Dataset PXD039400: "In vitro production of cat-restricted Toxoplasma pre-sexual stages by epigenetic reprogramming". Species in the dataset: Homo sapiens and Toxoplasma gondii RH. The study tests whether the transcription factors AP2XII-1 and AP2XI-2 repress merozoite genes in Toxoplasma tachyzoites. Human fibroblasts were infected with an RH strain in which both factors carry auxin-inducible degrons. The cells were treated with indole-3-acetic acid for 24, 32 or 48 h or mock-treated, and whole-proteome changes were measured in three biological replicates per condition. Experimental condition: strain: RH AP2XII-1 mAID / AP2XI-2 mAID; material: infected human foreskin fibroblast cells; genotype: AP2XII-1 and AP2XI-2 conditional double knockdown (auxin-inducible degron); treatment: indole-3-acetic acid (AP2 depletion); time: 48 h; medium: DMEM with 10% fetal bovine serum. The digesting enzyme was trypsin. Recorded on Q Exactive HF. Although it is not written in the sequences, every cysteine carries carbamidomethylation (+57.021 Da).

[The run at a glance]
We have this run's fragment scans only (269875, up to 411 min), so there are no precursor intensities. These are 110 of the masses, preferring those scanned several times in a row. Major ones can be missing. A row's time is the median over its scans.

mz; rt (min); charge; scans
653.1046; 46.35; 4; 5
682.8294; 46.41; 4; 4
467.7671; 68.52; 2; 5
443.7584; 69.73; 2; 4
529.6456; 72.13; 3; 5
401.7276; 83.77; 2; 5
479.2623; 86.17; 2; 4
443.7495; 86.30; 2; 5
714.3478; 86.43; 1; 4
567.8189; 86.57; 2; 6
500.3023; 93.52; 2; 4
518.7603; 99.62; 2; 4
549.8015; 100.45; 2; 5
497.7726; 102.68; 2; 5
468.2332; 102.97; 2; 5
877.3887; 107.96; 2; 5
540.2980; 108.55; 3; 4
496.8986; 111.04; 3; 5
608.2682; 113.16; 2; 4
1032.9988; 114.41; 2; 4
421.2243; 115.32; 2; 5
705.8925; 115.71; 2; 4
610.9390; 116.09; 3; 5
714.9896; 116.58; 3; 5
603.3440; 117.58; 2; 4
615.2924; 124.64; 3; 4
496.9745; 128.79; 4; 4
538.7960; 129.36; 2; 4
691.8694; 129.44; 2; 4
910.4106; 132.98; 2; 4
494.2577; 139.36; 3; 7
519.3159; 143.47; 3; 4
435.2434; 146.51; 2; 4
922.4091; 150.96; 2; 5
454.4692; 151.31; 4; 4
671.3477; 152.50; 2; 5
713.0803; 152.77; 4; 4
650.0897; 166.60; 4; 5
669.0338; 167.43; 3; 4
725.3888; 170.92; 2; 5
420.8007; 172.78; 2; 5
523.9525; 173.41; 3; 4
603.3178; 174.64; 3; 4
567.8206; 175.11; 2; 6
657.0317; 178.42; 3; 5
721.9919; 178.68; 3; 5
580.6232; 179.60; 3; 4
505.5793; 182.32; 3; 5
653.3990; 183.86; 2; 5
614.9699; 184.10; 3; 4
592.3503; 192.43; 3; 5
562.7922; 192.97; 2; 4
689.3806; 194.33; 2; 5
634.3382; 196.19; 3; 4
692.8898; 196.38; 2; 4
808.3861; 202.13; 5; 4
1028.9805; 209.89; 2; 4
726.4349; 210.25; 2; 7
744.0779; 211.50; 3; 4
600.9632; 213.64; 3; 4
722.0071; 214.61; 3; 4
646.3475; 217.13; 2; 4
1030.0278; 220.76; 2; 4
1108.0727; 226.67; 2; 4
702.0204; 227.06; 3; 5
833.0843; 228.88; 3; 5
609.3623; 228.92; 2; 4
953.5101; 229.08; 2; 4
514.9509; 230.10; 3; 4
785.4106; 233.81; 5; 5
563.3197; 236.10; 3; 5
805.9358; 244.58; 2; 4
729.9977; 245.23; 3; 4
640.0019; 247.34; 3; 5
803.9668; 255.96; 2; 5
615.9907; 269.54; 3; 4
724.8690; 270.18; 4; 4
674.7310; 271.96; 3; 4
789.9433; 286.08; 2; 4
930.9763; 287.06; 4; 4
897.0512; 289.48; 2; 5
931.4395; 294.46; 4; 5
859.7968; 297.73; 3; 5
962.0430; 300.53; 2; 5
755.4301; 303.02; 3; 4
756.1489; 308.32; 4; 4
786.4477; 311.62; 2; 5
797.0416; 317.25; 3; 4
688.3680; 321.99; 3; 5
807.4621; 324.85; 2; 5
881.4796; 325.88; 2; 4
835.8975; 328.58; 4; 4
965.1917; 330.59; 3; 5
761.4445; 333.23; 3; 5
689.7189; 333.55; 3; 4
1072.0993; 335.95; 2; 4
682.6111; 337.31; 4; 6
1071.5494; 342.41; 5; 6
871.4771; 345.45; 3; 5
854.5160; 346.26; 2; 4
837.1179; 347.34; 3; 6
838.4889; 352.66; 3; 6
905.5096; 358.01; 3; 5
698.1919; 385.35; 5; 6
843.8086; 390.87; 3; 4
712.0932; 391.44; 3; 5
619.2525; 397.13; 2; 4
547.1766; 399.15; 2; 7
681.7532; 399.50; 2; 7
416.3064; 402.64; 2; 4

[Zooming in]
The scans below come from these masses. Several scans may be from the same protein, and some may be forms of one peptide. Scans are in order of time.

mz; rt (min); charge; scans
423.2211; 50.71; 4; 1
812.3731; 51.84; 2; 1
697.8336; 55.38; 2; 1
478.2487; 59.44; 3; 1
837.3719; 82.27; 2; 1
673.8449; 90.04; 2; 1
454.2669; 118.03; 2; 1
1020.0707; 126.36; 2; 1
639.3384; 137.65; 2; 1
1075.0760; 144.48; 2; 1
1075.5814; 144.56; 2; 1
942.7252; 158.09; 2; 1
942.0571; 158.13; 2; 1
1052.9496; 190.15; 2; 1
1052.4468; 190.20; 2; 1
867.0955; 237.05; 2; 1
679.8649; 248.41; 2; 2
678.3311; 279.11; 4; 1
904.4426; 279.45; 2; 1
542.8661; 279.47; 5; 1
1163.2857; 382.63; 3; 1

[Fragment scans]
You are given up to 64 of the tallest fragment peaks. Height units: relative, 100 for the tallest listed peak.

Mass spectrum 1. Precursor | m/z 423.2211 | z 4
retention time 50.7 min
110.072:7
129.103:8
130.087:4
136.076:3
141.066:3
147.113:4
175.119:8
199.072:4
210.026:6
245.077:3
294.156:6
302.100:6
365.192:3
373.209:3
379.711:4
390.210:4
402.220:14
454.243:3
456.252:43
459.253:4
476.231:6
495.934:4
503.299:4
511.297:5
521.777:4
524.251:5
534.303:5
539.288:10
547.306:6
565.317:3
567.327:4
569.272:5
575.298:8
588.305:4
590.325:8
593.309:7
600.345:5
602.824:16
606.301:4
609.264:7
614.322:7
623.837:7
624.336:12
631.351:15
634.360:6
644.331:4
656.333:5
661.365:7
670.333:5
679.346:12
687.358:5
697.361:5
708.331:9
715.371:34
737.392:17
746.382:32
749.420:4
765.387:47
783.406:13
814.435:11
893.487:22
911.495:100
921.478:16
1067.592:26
Proposed sequence: ADEGLHGVPVDRAPEK (confidence 99%)
Annotated peaks:
110.07: Imm-H
129.10: y1-H2O
130.09: y1-NH3
147.11: y1
245.08: internal DE
294.16: internal HGV
302.10: internal DEG
365.19: internal GLHG
373.21: y3
402.22: y11(3+)
454.24: internal RAPE
456.25: y8(2+)
534.30: y10(2+)
600.35: y5
602.82: y11(2+)
697.36: y6-H2O
715.37: y6
814.44: y7
893.49: y8-H2O
911.50: y8
1067.59: y10

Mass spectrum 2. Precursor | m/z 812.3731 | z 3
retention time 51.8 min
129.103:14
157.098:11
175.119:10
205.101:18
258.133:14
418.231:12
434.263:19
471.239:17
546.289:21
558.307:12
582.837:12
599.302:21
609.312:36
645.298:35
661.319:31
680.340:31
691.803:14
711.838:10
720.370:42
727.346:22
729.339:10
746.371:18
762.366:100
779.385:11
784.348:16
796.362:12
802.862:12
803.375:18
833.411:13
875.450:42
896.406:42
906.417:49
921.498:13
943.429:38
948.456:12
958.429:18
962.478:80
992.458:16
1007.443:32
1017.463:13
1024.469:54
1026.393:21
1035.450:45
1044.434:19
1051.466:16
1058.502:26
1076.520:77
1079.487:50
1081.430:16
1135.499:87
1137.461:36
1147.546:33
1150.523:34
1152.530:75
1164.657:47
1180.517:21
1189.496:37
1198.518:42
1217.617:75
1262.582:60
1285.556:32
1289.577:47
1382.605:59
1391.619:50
Proposed sequence: unidentified

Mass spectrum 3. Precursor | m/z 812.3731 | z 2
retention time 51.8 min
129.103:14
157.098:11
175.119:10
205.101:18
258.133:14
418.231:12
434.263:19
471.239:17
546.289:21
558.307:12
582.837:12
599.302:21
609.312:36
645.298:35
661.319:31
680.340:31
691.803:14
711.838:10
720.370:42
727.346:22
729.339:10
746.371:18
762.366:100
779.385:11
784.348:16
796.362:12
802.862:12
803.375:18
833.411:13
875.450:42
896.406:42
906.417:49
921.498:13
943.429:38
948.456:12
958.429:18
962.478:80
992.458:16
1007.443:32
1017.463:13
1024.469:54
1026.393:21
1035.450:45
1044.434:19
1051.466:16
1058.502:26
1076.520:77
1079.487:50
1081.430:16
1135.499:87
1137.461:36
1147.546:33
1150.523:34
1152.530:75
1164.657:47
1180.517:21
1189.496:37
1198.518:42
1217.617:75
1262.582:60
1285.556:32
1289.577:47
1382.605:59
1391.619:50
Proposed sequence: none found

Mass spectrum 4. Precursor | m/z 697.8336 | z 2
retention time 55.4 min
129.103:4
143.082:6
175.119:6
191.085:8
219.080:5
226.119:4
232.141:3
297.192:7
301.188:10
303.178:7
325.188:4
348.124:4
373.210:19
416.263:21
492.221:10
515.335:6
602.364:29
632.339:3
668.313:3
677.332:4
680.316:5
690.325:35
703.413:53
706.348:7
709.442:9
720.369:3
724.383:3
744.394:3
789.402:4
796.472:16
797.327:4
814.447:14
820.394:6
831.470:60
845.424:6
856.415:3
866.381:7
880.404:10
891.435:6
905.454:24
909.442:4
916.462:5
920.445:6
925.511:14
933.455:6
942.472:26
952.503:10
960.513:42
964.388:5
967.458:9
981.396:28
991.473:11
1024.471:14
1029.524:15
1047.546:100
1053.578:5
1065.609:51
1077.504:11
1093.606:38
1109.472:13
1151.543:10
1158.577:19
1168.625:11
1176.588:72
Proposed sequence: SMESEQTSVLAGR (confidence 99%)
Annotated peaks:
175.12: y1
191.09: a2
219.08: b2
232.14: y2
303.18: y3
348.12: b3
416.26: y4
515.34: y5
602.36: y6
703.41: y7
814.45: y8-NH3
831.47: y8
960.51: y9
1047.55: y10
1158.58: y11-H2O
1176.59: y11

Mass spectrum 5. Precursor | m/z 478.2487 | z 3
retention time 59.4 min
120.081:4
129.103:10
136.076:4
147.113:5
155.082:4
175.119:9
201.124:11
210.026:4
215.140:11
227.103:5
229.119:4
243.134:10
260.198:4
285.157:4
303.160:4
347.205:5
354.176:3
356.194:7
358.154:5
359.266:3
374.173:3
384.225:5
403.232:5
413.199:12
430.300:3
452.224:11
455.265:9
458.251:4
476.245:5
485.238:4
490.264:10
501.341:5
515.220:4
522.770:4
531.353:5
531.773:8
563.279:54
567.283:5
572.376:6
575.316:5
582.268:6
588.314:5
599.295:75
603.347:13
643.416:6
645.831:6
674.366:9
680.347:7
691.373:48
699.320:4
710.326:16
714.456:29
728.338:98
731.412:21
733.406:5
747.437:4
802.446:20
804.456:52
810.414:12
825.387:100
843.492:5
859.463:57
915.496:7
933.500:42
Proposed sequence: AADLEELKSEATR (confidence 99%)
Annotated peaks:
175.12: y1
347.21: y3
458.25: y8-H2O(2+)
476.25: y4
522.77: y9-H2O(2+)
531.77: y9(2+)
563.28: y5
588.31: y10(2+)
645.83: y11(2+)
691.37: y6
804.46: y7
915.50: y8-H2O
933.50: y8
Likely co-fragmented peptide: LEAAAAAVIK/2 at m/z 478.79, with y1 147.11, b2 243.13, y2 260.20, y3 359.27, y4 430.30, y5 501.34, y6 572.38, y7 643.42, y9 843.49

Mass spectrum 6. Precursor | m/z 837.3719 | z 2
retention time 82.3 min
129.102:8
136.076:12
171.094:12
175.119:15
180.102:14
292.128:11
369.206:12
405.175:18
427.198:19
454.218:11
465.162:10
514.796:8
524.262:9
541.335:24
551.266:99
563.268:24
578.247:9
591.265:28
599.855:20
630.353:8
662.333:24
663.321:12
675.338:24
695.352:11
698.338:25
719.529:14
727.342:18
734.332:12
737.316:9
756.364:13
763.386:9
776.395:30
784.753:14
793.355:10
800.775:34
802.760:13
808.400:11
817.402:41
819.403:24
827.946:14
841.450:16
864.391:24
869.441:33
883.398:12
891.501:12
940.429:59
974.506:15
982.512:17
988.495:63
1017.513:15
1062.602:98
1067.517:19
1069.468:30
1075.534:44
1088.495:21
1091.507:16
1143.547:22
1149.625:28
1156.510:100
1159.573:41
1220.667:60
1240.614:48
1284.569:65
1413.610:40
Proposed sequence: LM(ox)EGASEGGQFPCFK (confidence 99%)
Annotated peaks:
129.10: y1-H2O
454.22: y3
551.27: y4
698.34: y5
883.40: y7
940.43: y8
1069.47: y9
1156.51: y10
1284.57: y12
1413.61: y13

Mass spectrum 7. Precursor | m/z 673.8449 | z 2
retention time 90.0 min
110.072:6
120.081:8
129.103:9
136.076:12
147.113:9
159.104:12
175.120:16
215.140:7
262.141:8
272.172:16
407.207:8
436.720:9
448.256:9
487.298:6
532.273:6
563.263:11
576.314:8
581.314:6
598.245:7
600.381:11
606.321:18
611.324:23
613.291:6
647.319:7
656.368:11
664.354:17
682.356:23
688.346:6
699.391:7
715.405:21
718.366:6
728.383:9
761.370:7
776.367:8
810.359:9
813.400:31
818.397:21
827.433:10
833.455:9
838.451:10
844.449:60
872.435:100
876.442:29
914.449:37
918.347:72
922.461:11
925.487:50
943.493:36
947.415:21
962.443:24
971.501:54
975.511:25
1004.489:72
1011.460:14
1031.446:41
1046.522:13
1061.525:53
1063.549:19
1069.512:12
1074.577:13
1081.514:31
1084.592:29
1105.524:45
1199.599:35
Proposed sequence: GALTCEDLAAAVR (confidence 99%)
Annotated peaks:
175.12: y1
487.30: y5
600.38: y6
715.41: y7
827.43: y8-NH3
844.45: y8
1004.49: y9
1105.52: y10

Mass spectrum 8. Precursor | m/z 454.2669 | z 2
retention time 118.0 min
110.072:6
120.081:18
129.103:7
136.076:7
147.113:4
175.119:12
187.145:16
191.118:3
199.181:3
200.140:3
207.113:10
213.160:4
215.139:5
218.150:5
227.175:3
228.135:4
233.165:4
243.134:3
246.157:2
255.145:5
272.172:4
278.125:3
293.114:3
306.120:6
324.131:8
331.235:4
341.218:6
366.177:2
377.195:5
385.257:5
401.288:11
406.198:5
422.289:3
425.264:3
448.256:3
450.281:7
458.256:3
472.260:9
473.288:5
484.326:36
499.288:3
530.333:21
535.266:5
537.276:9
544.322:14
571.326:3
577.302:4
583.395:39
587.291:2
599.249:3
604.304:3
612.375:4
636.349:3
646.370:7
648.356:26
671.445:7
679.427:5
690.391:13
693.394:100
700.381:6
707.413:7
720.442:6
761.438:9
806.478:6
Proposed sequence: TLYELLR (confidence 98%)
Annotated peaks:
136.08: Imm-Y
175.12: y1
187.15: a2
215.14: b2
401.29: y3
406.20: internal LYE
530.33: y4
693.39: y5
806.48: y6

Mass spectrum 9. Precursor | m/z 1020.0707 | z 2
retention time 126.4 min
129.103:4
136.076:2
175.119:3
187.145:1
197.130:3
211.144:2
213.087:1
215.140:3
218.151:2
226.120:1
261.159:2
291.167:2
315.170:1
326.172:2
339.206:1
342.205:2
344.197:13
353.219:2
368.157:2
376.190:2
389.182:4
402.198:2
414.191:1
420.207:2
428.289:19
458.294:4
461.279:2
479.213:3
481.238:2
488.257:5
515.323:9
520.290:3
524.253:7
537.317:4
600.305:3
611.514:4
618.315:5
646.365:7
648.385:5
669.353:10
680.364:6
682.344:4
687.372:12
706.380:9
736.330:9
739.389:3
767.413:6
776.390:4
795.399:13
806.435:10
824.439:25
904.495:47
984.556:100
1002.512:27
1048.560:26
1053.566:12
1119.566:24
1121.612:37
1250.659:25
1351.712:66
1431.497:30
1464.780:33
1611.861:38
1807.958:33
Proposed sequence: not identified

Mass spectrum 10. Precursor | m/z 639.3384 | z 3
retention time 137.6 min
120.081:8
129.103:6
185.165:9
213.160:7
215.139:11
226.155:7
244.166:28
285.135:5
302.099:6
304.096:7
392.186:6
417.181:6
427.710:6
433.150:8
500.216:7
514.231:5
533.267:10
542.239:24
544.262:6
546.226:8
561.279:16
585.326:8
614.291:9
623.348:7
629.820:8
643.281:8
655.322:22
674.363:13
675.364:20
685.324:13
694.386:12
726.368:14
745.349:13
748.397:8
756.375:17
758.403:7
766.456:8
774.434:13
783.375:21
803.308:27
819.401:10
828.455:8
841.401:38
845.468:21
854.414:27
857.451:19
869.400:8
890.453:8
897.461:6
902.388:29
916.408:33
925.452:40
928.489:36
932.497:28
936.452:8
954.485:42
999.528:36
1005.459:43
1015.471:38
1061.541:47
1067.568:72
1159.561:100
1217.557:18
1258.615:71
Proposed sequence: HFQELQAAYEVLKDPK (confidence 99%)
Annotated peaks:
120.08: Imm-F
129.10: y1-H2O
226.16: y2-H2O
244.17: y2
285.14: b2
392.19: b6(2+)
427.71: b7(2+)
542.24: b4
655.32: b5
783.38: b6
854.41: b7
897.46: a8
925.45: b8
1217.56: b10
Likely co-fragmented peptide: IEGDMIVCAAYAHELPK/3 at m/z 639.65, with b5 546.23, y5 623.35, y6 694.39, y7 857.45, y8 928.49, y9 999.53, y10 1159.56

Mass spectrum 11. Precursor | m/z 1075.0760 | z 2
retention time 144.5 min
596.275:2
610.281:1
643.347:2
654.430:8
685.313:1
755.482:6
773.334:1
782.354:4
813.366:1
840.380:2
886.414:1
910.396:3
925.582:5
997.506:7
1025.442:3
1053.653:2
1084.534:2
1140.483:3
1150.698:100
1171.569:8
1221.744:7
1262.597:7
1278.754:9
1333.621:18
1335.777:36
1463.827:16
Proposed sequence: AALEDGQQGGAPGAAVTPLLGVR selected as M+1 (confidence 90%)
Annotated peaks:
654.43: y6
685.31: b7
755.48: y7
813.37: b8
910.40: b10-NH3
925.58: y9
1053.65: y11
1150.70: y12
1221.74: y13
1278.75: y14
1335.78: y15
1463.83: y16

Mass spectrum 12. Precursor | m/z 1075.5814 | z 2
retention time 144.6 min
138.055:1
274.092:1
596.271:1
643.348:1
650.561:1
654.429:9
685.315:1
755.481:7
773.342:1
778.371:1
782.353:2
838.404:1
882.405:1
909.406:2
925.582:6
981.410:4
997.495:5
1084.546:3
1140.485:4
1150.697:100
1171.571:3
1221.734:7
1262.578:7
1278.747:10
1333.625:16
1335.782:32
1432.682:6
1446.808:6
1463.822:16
Proposed sequence: AALEDGQQGGAPGAAVTPLLGVR selected as M+2 (confidence 90%)
Annotated peaks:
654.43: y6
685.32: b7
755.48: y7
909.41: b10-H2O
925.58: y9
1150.70: y12
1221.73: y13
1278.75: y14
1335.78: y15
1446.81: y16-NH3
1463.82: y16

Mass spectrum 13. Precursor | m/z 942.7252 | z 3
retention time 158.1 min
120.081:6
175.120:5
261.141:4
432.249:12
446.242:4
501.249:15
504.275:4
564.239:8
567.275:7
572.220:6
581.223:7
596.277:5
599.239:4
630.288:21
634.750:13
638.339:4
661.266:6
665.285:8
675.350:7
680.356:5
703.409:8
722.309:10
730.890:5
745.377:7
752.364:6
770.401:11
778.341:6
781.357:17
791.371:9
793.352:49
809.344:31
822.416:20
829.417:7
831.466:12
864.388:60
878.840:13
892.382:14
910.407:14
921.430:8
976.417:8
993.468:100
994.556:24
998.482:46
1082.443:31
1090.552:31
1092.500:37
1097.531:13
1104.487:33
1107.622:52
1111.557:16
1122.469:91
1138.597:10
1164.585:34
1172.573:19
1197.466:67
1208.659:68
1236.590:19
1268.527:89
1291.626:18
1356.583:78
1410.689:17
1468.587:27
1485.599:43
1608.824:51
Proposed sequence: RYDETGSTGDDAAESFEEAYEYYR selected as M+2 (confidence 99%)
Annotated peaks:
120.08: Imm-F
175.12: y1
501.25: y3
564.24: b4
599.24: b11(2+)
630.29: y4
634.75: b12(2+)
661.27: b13-H2O(2+)
665.29: b5
722.31: b6
793.35: y5
809.34: b7
864.39: y6
892.38: b8-H2O
910.41: b8
976.42: y7-NH3
1082.44: b10
1122.47: y8
1197.47: b11
1268.53: b12
1356.58: y10
1468.59: b14
1485.60: y11

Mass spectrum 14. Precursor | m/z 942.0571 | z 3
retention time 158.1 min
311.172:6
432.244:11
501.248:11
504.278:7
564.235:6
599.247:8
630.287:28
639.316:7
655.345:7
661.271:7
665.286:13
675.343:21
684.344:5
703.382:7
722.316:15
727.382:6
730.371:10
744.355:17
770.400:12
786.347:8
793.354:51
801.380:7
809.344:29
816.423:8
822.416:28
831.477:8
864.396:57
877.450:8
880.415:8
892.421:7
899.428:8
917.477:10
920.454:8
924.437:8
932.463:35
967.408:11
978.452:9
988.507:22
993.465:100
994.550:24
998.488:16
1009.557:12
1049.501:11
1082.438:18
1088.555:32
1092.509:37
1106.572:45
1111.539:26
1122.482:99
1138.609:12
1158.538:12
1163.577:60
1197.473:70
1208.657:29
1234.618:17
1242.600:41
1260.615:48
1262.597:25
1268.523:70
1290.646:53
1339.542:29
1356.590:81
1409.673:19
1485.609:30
Proposed sequence: RYDETGSTGDDAAESFEEAYEYYR (confidence 99%)
Annotated peaks:
501.25: y3
564.24: b4
599.25: b11(2+)
630.29: y4
661.27: b13-H2O(2+)
665.29: b5
722.32: b6
793.35: y5
809.34: b7
864.40: y6
967.41: b9
1082.44: b10
1122.48: y8
1197.47: b11
1268.52: b12
1339.54: b13
1356.59: y10
1485.61: y11

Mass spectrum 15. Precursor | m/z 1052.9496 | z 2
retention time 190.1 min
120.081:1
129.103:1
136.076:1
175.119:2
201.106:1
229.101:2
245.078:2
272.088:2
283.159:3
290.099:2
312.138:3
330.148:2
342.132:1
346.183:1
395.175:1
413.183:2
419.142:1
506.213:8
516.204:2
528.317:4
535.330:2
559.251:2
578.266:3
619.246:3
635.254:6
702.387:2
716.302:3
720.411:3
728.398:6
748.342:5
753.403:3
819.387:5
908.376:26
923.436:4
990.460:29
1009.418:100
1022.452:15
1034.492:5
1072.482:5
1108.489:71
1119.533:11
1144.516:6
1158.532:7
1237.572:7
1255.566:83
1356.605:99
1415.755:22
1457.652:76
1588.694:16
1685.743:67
Proposed sequence: SSDEPMTTFVTCLECGNR selected as M+1 (confidence 99%)
Annotated peaks:
120.08: Imm-F
175.12: y1
201.11: internal PM-CO
229.10: internal PM
245.08: internal DE
272.09: b3-H2O
290.10: b3
312.14: internal PMT-H2O
330.15: internal PMT
342.13: internal DEP
346.18: y3
419.14: b4
506.21: y4
578.27: internal PMTTF
635.25: y5
748.34: y6
908.38: y7
1009.42: y8
1108.49: y9
1255.57: y10
1356.61: y11
1457.65: y12
1588.69: y13
1685.74: y14

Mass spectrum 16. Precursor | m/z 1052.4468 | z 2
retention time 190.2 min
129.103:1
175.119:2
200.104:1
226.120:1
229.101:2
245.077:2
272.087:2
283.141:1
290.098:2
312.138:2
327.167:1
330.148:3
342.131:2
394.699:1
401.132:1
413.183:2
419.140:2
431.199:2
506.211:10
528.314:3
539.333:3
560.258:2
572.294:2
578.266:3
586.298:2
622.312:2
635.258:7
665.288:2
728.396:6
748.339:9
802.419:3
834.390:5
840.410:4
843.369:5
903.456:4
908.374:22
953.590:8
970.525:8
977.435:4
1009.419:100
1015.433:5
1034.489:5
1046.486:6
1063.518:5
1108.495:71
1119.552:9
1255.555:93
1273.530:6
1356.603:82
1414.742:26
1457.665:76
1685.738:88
Proposed sequence: SSDEPMTTFVTCLECGNR (confidence 99%)
Annotated peaks:
175.12: y1
229.10: internal PM
245.08: internal DE
272.09: b3-H2O
290.10: b3
312.14: internal PMT-H2O
330.15: internal PMT
342.13: internal DEP
401.13: b4-H2O
419.14: b4
506.21: y4
578.27: internal PMTTF
635.26: y5
748.34: y6
843.37: y14(2+)
908.37: y7
1009.42: y8
1108.50: y9
1255.56: y10
1356.60: y11
1457.67: y12
1685.74: y14

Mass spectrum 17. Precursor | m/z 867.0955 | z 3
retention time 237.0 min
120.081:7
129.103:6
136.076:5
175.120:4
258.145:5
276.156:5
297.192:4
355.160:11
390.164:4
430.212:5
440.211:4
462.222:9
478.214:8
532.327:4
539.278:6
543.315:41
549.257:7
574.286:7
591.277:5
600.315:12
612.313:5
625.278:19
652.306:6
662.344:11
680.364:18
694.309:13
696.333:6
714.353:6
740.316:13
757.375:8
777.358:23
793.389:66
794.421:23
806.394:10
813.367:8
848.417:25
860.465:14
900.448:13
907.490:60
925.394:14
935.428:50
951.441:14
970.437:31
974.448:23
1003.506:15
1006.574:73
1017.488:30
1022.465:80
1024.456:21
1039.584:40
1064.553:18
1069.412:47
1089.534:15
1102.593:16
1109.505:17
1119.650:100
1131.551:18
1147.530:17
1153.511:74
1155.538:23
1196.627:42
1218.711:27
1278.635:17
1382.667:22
Proposed sequence: VLCGVYTPEQLAIMSSADLASDEK selected as M+2 (confidence 90%)
Annotated peaks:
129.10: y1-H2O
136.08: Imm-Y
258.15: y2-H2O
276.16: y2
355.16: internal PEQ
430.21: b4
478.21: y4
549.26: y5
625.28: y12-NH3(2+)
662.34: y6
777.36: y7
793.39: b7
935.43: y9
1022.47: y10
1147.53: b10
1153.51: y11

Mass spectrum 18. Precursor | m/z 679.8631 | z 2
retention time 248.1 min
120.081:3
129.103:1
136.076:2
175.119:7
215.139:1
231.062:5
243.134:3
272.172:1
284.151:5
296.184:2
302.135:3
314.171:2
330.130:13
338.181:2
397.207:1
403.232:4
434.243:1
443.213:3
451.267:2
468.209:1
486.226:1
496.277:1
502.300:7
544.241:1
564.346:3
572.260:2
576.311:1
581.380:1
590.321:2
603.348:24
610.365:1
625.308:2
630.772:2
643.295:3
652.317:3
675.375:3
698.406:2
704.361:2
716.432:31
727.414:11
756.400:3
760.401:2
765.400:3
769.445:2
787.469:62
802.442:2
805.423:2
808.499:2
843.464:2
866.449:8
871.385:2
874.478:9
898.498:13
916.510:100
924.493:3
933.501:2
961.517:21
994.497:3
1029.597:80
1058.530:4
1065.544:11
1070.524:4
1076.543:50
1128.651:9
Proposed sequence: DDVLEALTVLDR (confidence 99%)
Annotated peaks:
175.12: y1
215.14: internal LT
231.06: b2
243.13: internal LE
302.14: a3
314.17: internal LEA
330.13: b3
403.23: y3
443.21: b4
502.30: y4
572.26: b5
603.35: y5
643.30: b6
716.43: y6
787.47: y7
898.50: y8-H2O
916.51: y8
1029.60: y9

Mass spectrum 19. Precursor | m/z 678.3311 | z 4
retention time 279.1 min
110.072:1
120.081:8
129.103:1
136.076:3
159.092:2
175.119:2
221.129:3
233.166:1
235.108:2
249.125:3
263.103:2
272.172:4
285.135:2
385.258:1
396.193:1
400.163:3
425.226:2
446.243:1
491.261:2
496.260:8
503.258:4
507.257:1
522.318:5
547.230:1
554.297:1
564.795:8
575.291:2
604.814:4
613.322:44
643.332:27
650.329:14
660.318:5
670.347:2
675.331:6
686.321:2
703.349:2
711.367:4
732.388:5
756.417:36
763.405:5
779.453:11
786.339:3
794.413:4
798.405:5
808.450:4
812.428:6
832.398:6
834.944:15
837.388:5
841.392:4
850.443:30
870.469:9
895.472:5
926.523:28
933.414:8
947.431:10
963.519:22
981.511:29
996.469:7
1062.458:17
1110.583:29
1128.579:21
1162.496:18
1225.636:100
Proposed sequence: FDGDLTHFFEYIPFSDKEHLPR (confidence 99%)
Annotated peaks:
110.07: Imm-H
120.08: Imm-F
136.08: Imm-Y
175.12: y1
235.11: a2
263.10: b2
272.17: y2
385.26: y3
491.26: y8(2+)
522.32: y4
564.80: y9(2+)
604.81: y10-NH3(2+)
613.32: y10(2+)
779.45: y6
786.34: b7
933.41: b8
981.51: y8
1110.58: y9-H2O
1128.58: y9
1225.64: y10
Likely co-fragmented peptide: FHDFLGDSWGILFSHPR/3 at m/z 677.67, with b2 285.14, b3 400.16, y4 496.26, b4 547.23, y5 643.33, b5 660.32, y6 756.42, y8 926.52, b10 1162.50

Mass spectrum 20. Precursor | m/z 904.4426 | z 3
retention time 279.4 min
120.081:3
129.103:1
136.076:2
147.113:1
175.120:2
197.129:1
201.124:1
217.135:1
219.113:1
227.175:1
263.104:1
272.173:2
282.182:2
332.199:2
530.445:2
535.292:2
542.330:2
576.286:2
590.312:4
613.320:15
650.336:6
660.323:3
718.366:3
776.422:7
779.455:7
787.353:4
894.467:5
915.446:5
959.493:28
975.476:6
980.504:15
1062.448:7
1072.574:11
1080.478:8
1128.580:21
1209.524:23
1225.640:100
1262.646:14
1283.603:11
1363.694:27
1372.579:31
Proposed sequence: FDGDLTHFFEYIPFSDKEHLPR selected as M+1 (confidence 90%)
Annotated peaks:
120.08: Imm-F
136.08: Imm-Y
175.12: y1
263.10: b2
272.17: y2
613.32: y10(2+)
779.46: y6
1080.48: b9
1128.58: y9
1209.52: b10
1225.64: y10
1372.58: b11

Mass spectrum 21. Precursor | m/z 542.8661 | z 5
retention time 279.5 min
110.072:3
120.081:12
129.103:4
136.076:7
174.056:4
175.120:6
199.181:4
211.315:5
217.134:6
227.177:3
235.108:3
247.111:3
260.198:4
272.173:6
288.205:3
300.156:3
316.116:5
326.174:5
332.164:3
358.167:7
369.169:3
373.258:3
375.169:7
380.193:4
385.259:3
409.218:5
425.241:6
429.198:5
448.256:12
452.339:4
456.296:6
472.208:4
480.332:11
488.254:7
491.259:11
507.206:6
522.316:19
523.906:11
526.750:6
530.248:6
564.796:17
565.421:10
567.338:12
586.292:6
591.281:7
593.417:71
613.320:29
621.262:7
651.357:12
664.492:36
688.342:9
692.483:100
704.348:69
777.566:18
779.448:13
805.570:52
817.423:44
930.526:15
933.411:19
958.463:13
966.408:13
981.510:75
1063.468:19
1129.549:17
The same neutral mass as scan 19, at another charge and at about the same time. Recurring here: that scan's y2, y3, y4, y6, y8, y8(2+), y9(2+) and y10(2+).
Proposed sequence: FDGDLTHFFEYIPFSDKEHLPR (confidence 90%)
Annotated peaks:
110.07: Imm-H
120.08: Imm-F
136.08: Imm-Y
175.12: y1
235.11: a2
272.17: y2
332.16: internal PFS
380.19: internal EHL
385.26: y3
409.22: y10(3+)
491.26: y8(2+)
522.32: y4
564.80: y9(2+)
613.32: y10(2+)
651.36: y5
779.45: y6
933.41: b8
981.51: y8
Likely co-fragmented peptide: RIPLLVILGEEELK/3 at m/z 541.34, with y2 260.20, b4 480.33, b5 593.42, b6 692.48, y6 704.35, b7 805.57

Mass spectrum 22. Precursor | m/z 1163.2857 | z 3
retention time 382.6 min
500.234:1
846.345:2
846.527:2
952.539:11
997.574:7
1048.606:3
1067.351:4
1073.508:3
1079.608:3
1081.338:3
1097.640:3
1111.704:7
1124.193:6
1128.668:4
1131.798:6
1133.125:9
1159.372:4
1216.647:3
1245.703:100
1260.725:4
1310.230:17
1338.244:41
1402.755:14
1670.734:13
Proposed sequence: AALEDGQQGGAPGAAVTPLLGVRDDVLEALTVLDR (confidence 60%)
Annotated peaks:
500.23: b5
997.57: y18(2+)
1097.64: y20(2+)
1128.67: y10
1133.13: y21(2+)
1245.70: y24(2+)
1338.24: y27(2+)

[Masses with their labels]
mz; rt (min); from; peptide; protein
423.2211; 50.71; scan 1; ADEGLHGVPVDRAPEK; Transcription elongation factor A TFIIS (A0A0F7USK4)
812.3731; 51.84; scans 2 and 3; unknown; -
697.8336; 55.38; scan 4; SMESEQTSVLAGR; Transcription elongation factor A TFIIS (A0A0F7USK4)
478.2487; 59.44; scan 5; AADLEELKSEATR; DnaJ domain-containing protein (B6K9M3)
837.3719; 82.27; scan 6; LM(ox)EGASEGGQFPCFK; Transcription elongation factor A TFIIS (A0A0F7USK4)
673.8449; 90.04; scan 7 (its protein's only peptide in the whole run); GALTCEDLAAAVR; Myb-like domain-containing protein (V5B1A6) (rests on one peptide)
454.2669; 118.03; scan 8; TLYELLR; DnaJ domain-containing protein (B6K9M3)
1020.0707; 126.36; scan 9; unknown; -
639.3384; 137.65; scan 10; HFQELQAAYEVLKDPK; DnaJ domain-containing protein (B6K9M3)
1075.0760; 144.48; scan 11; AALEDGQQGGAPGAAVTPLLGVR selected as M+1; Transcription elongation factor A TFIIS (A0A0F7USK4)
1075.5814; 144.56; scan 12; AALEDGQQGGAPGAAVTPLLGVR selected as M+2; Transcription elongation factor A TFIIS (A0A0F7USK4)
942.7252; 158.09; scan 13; RYDETGSTGDDAAESFEEAYEYYR selected as M+2; DnaJ domain-containing protein (B6K9M3)
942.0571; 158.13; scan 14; RYDETGSTGDDAAESFEEAYEYYR; DnaJ domain-containing protein (B6K9M3)
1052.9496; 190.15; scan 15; SSDEPMTTFVTCLECGNR selected as M+1; Transcription elongation factor A TFIIS (A0A0F7USK4)
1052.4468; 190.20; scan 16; SSDEPMTTFVTCLECGNR; Transcription elongation factor A TFIIS (A0A0F7USK4)
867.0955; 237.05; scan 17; VLCGVYTPEQLAIMSSADLASDEK selected as M+2; Transcription elongation factor A TFIIS (A0A0F7USK4)
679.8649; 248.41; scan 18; DDVLEALTVLDR; Transcription elongation factor A TFIIS (A0A0F7USK4)
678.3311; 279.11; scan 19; FDGDLTHFFEYIPFSDKEHLPR; DnaJ domain-containing protein (B6K9M3)
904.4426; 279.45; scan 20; FDGDLTHFFEYIPFSDKEHLPR selected as M+1; DnaJ domain-containing protein (B6K9M3)
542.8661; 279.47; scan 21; FDGDLTHFFEYIPFSDKEHLPR; DnaJ domain-containing protein (B6K9M3)
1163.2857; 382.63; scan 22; AALEDGQQGGAPGAAVTPLLGVRDDVLEALTVLDR (uncertain); Transcription elongation factor A TFIIS (A0A0F7USK4), if the peptide is right

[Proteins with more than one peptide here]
- Scans 1, 4, 6, 11, 12, 15, 16, 17 and 18: 7 peptides of Transcription elongation factor A TFIIS (BN1205_014110, A0A0F7USK4, Toxoplasma gondii). These scans cover residues 19-31, 86-120, 212-227, 322-345, 369-383 and 398-415 of its 418 residues. Scan 22 may belong here too.
- Scans 5, 8, 10, 13, 14, 19, 20 and 21: 5 peptides of DnaJ domain-containing protein (BN1205_100820, B6K9M3, Toxoplasma gondii). These scans cover residues 21-27, 71-99, 103-126 and 161-182 of its 293 residues.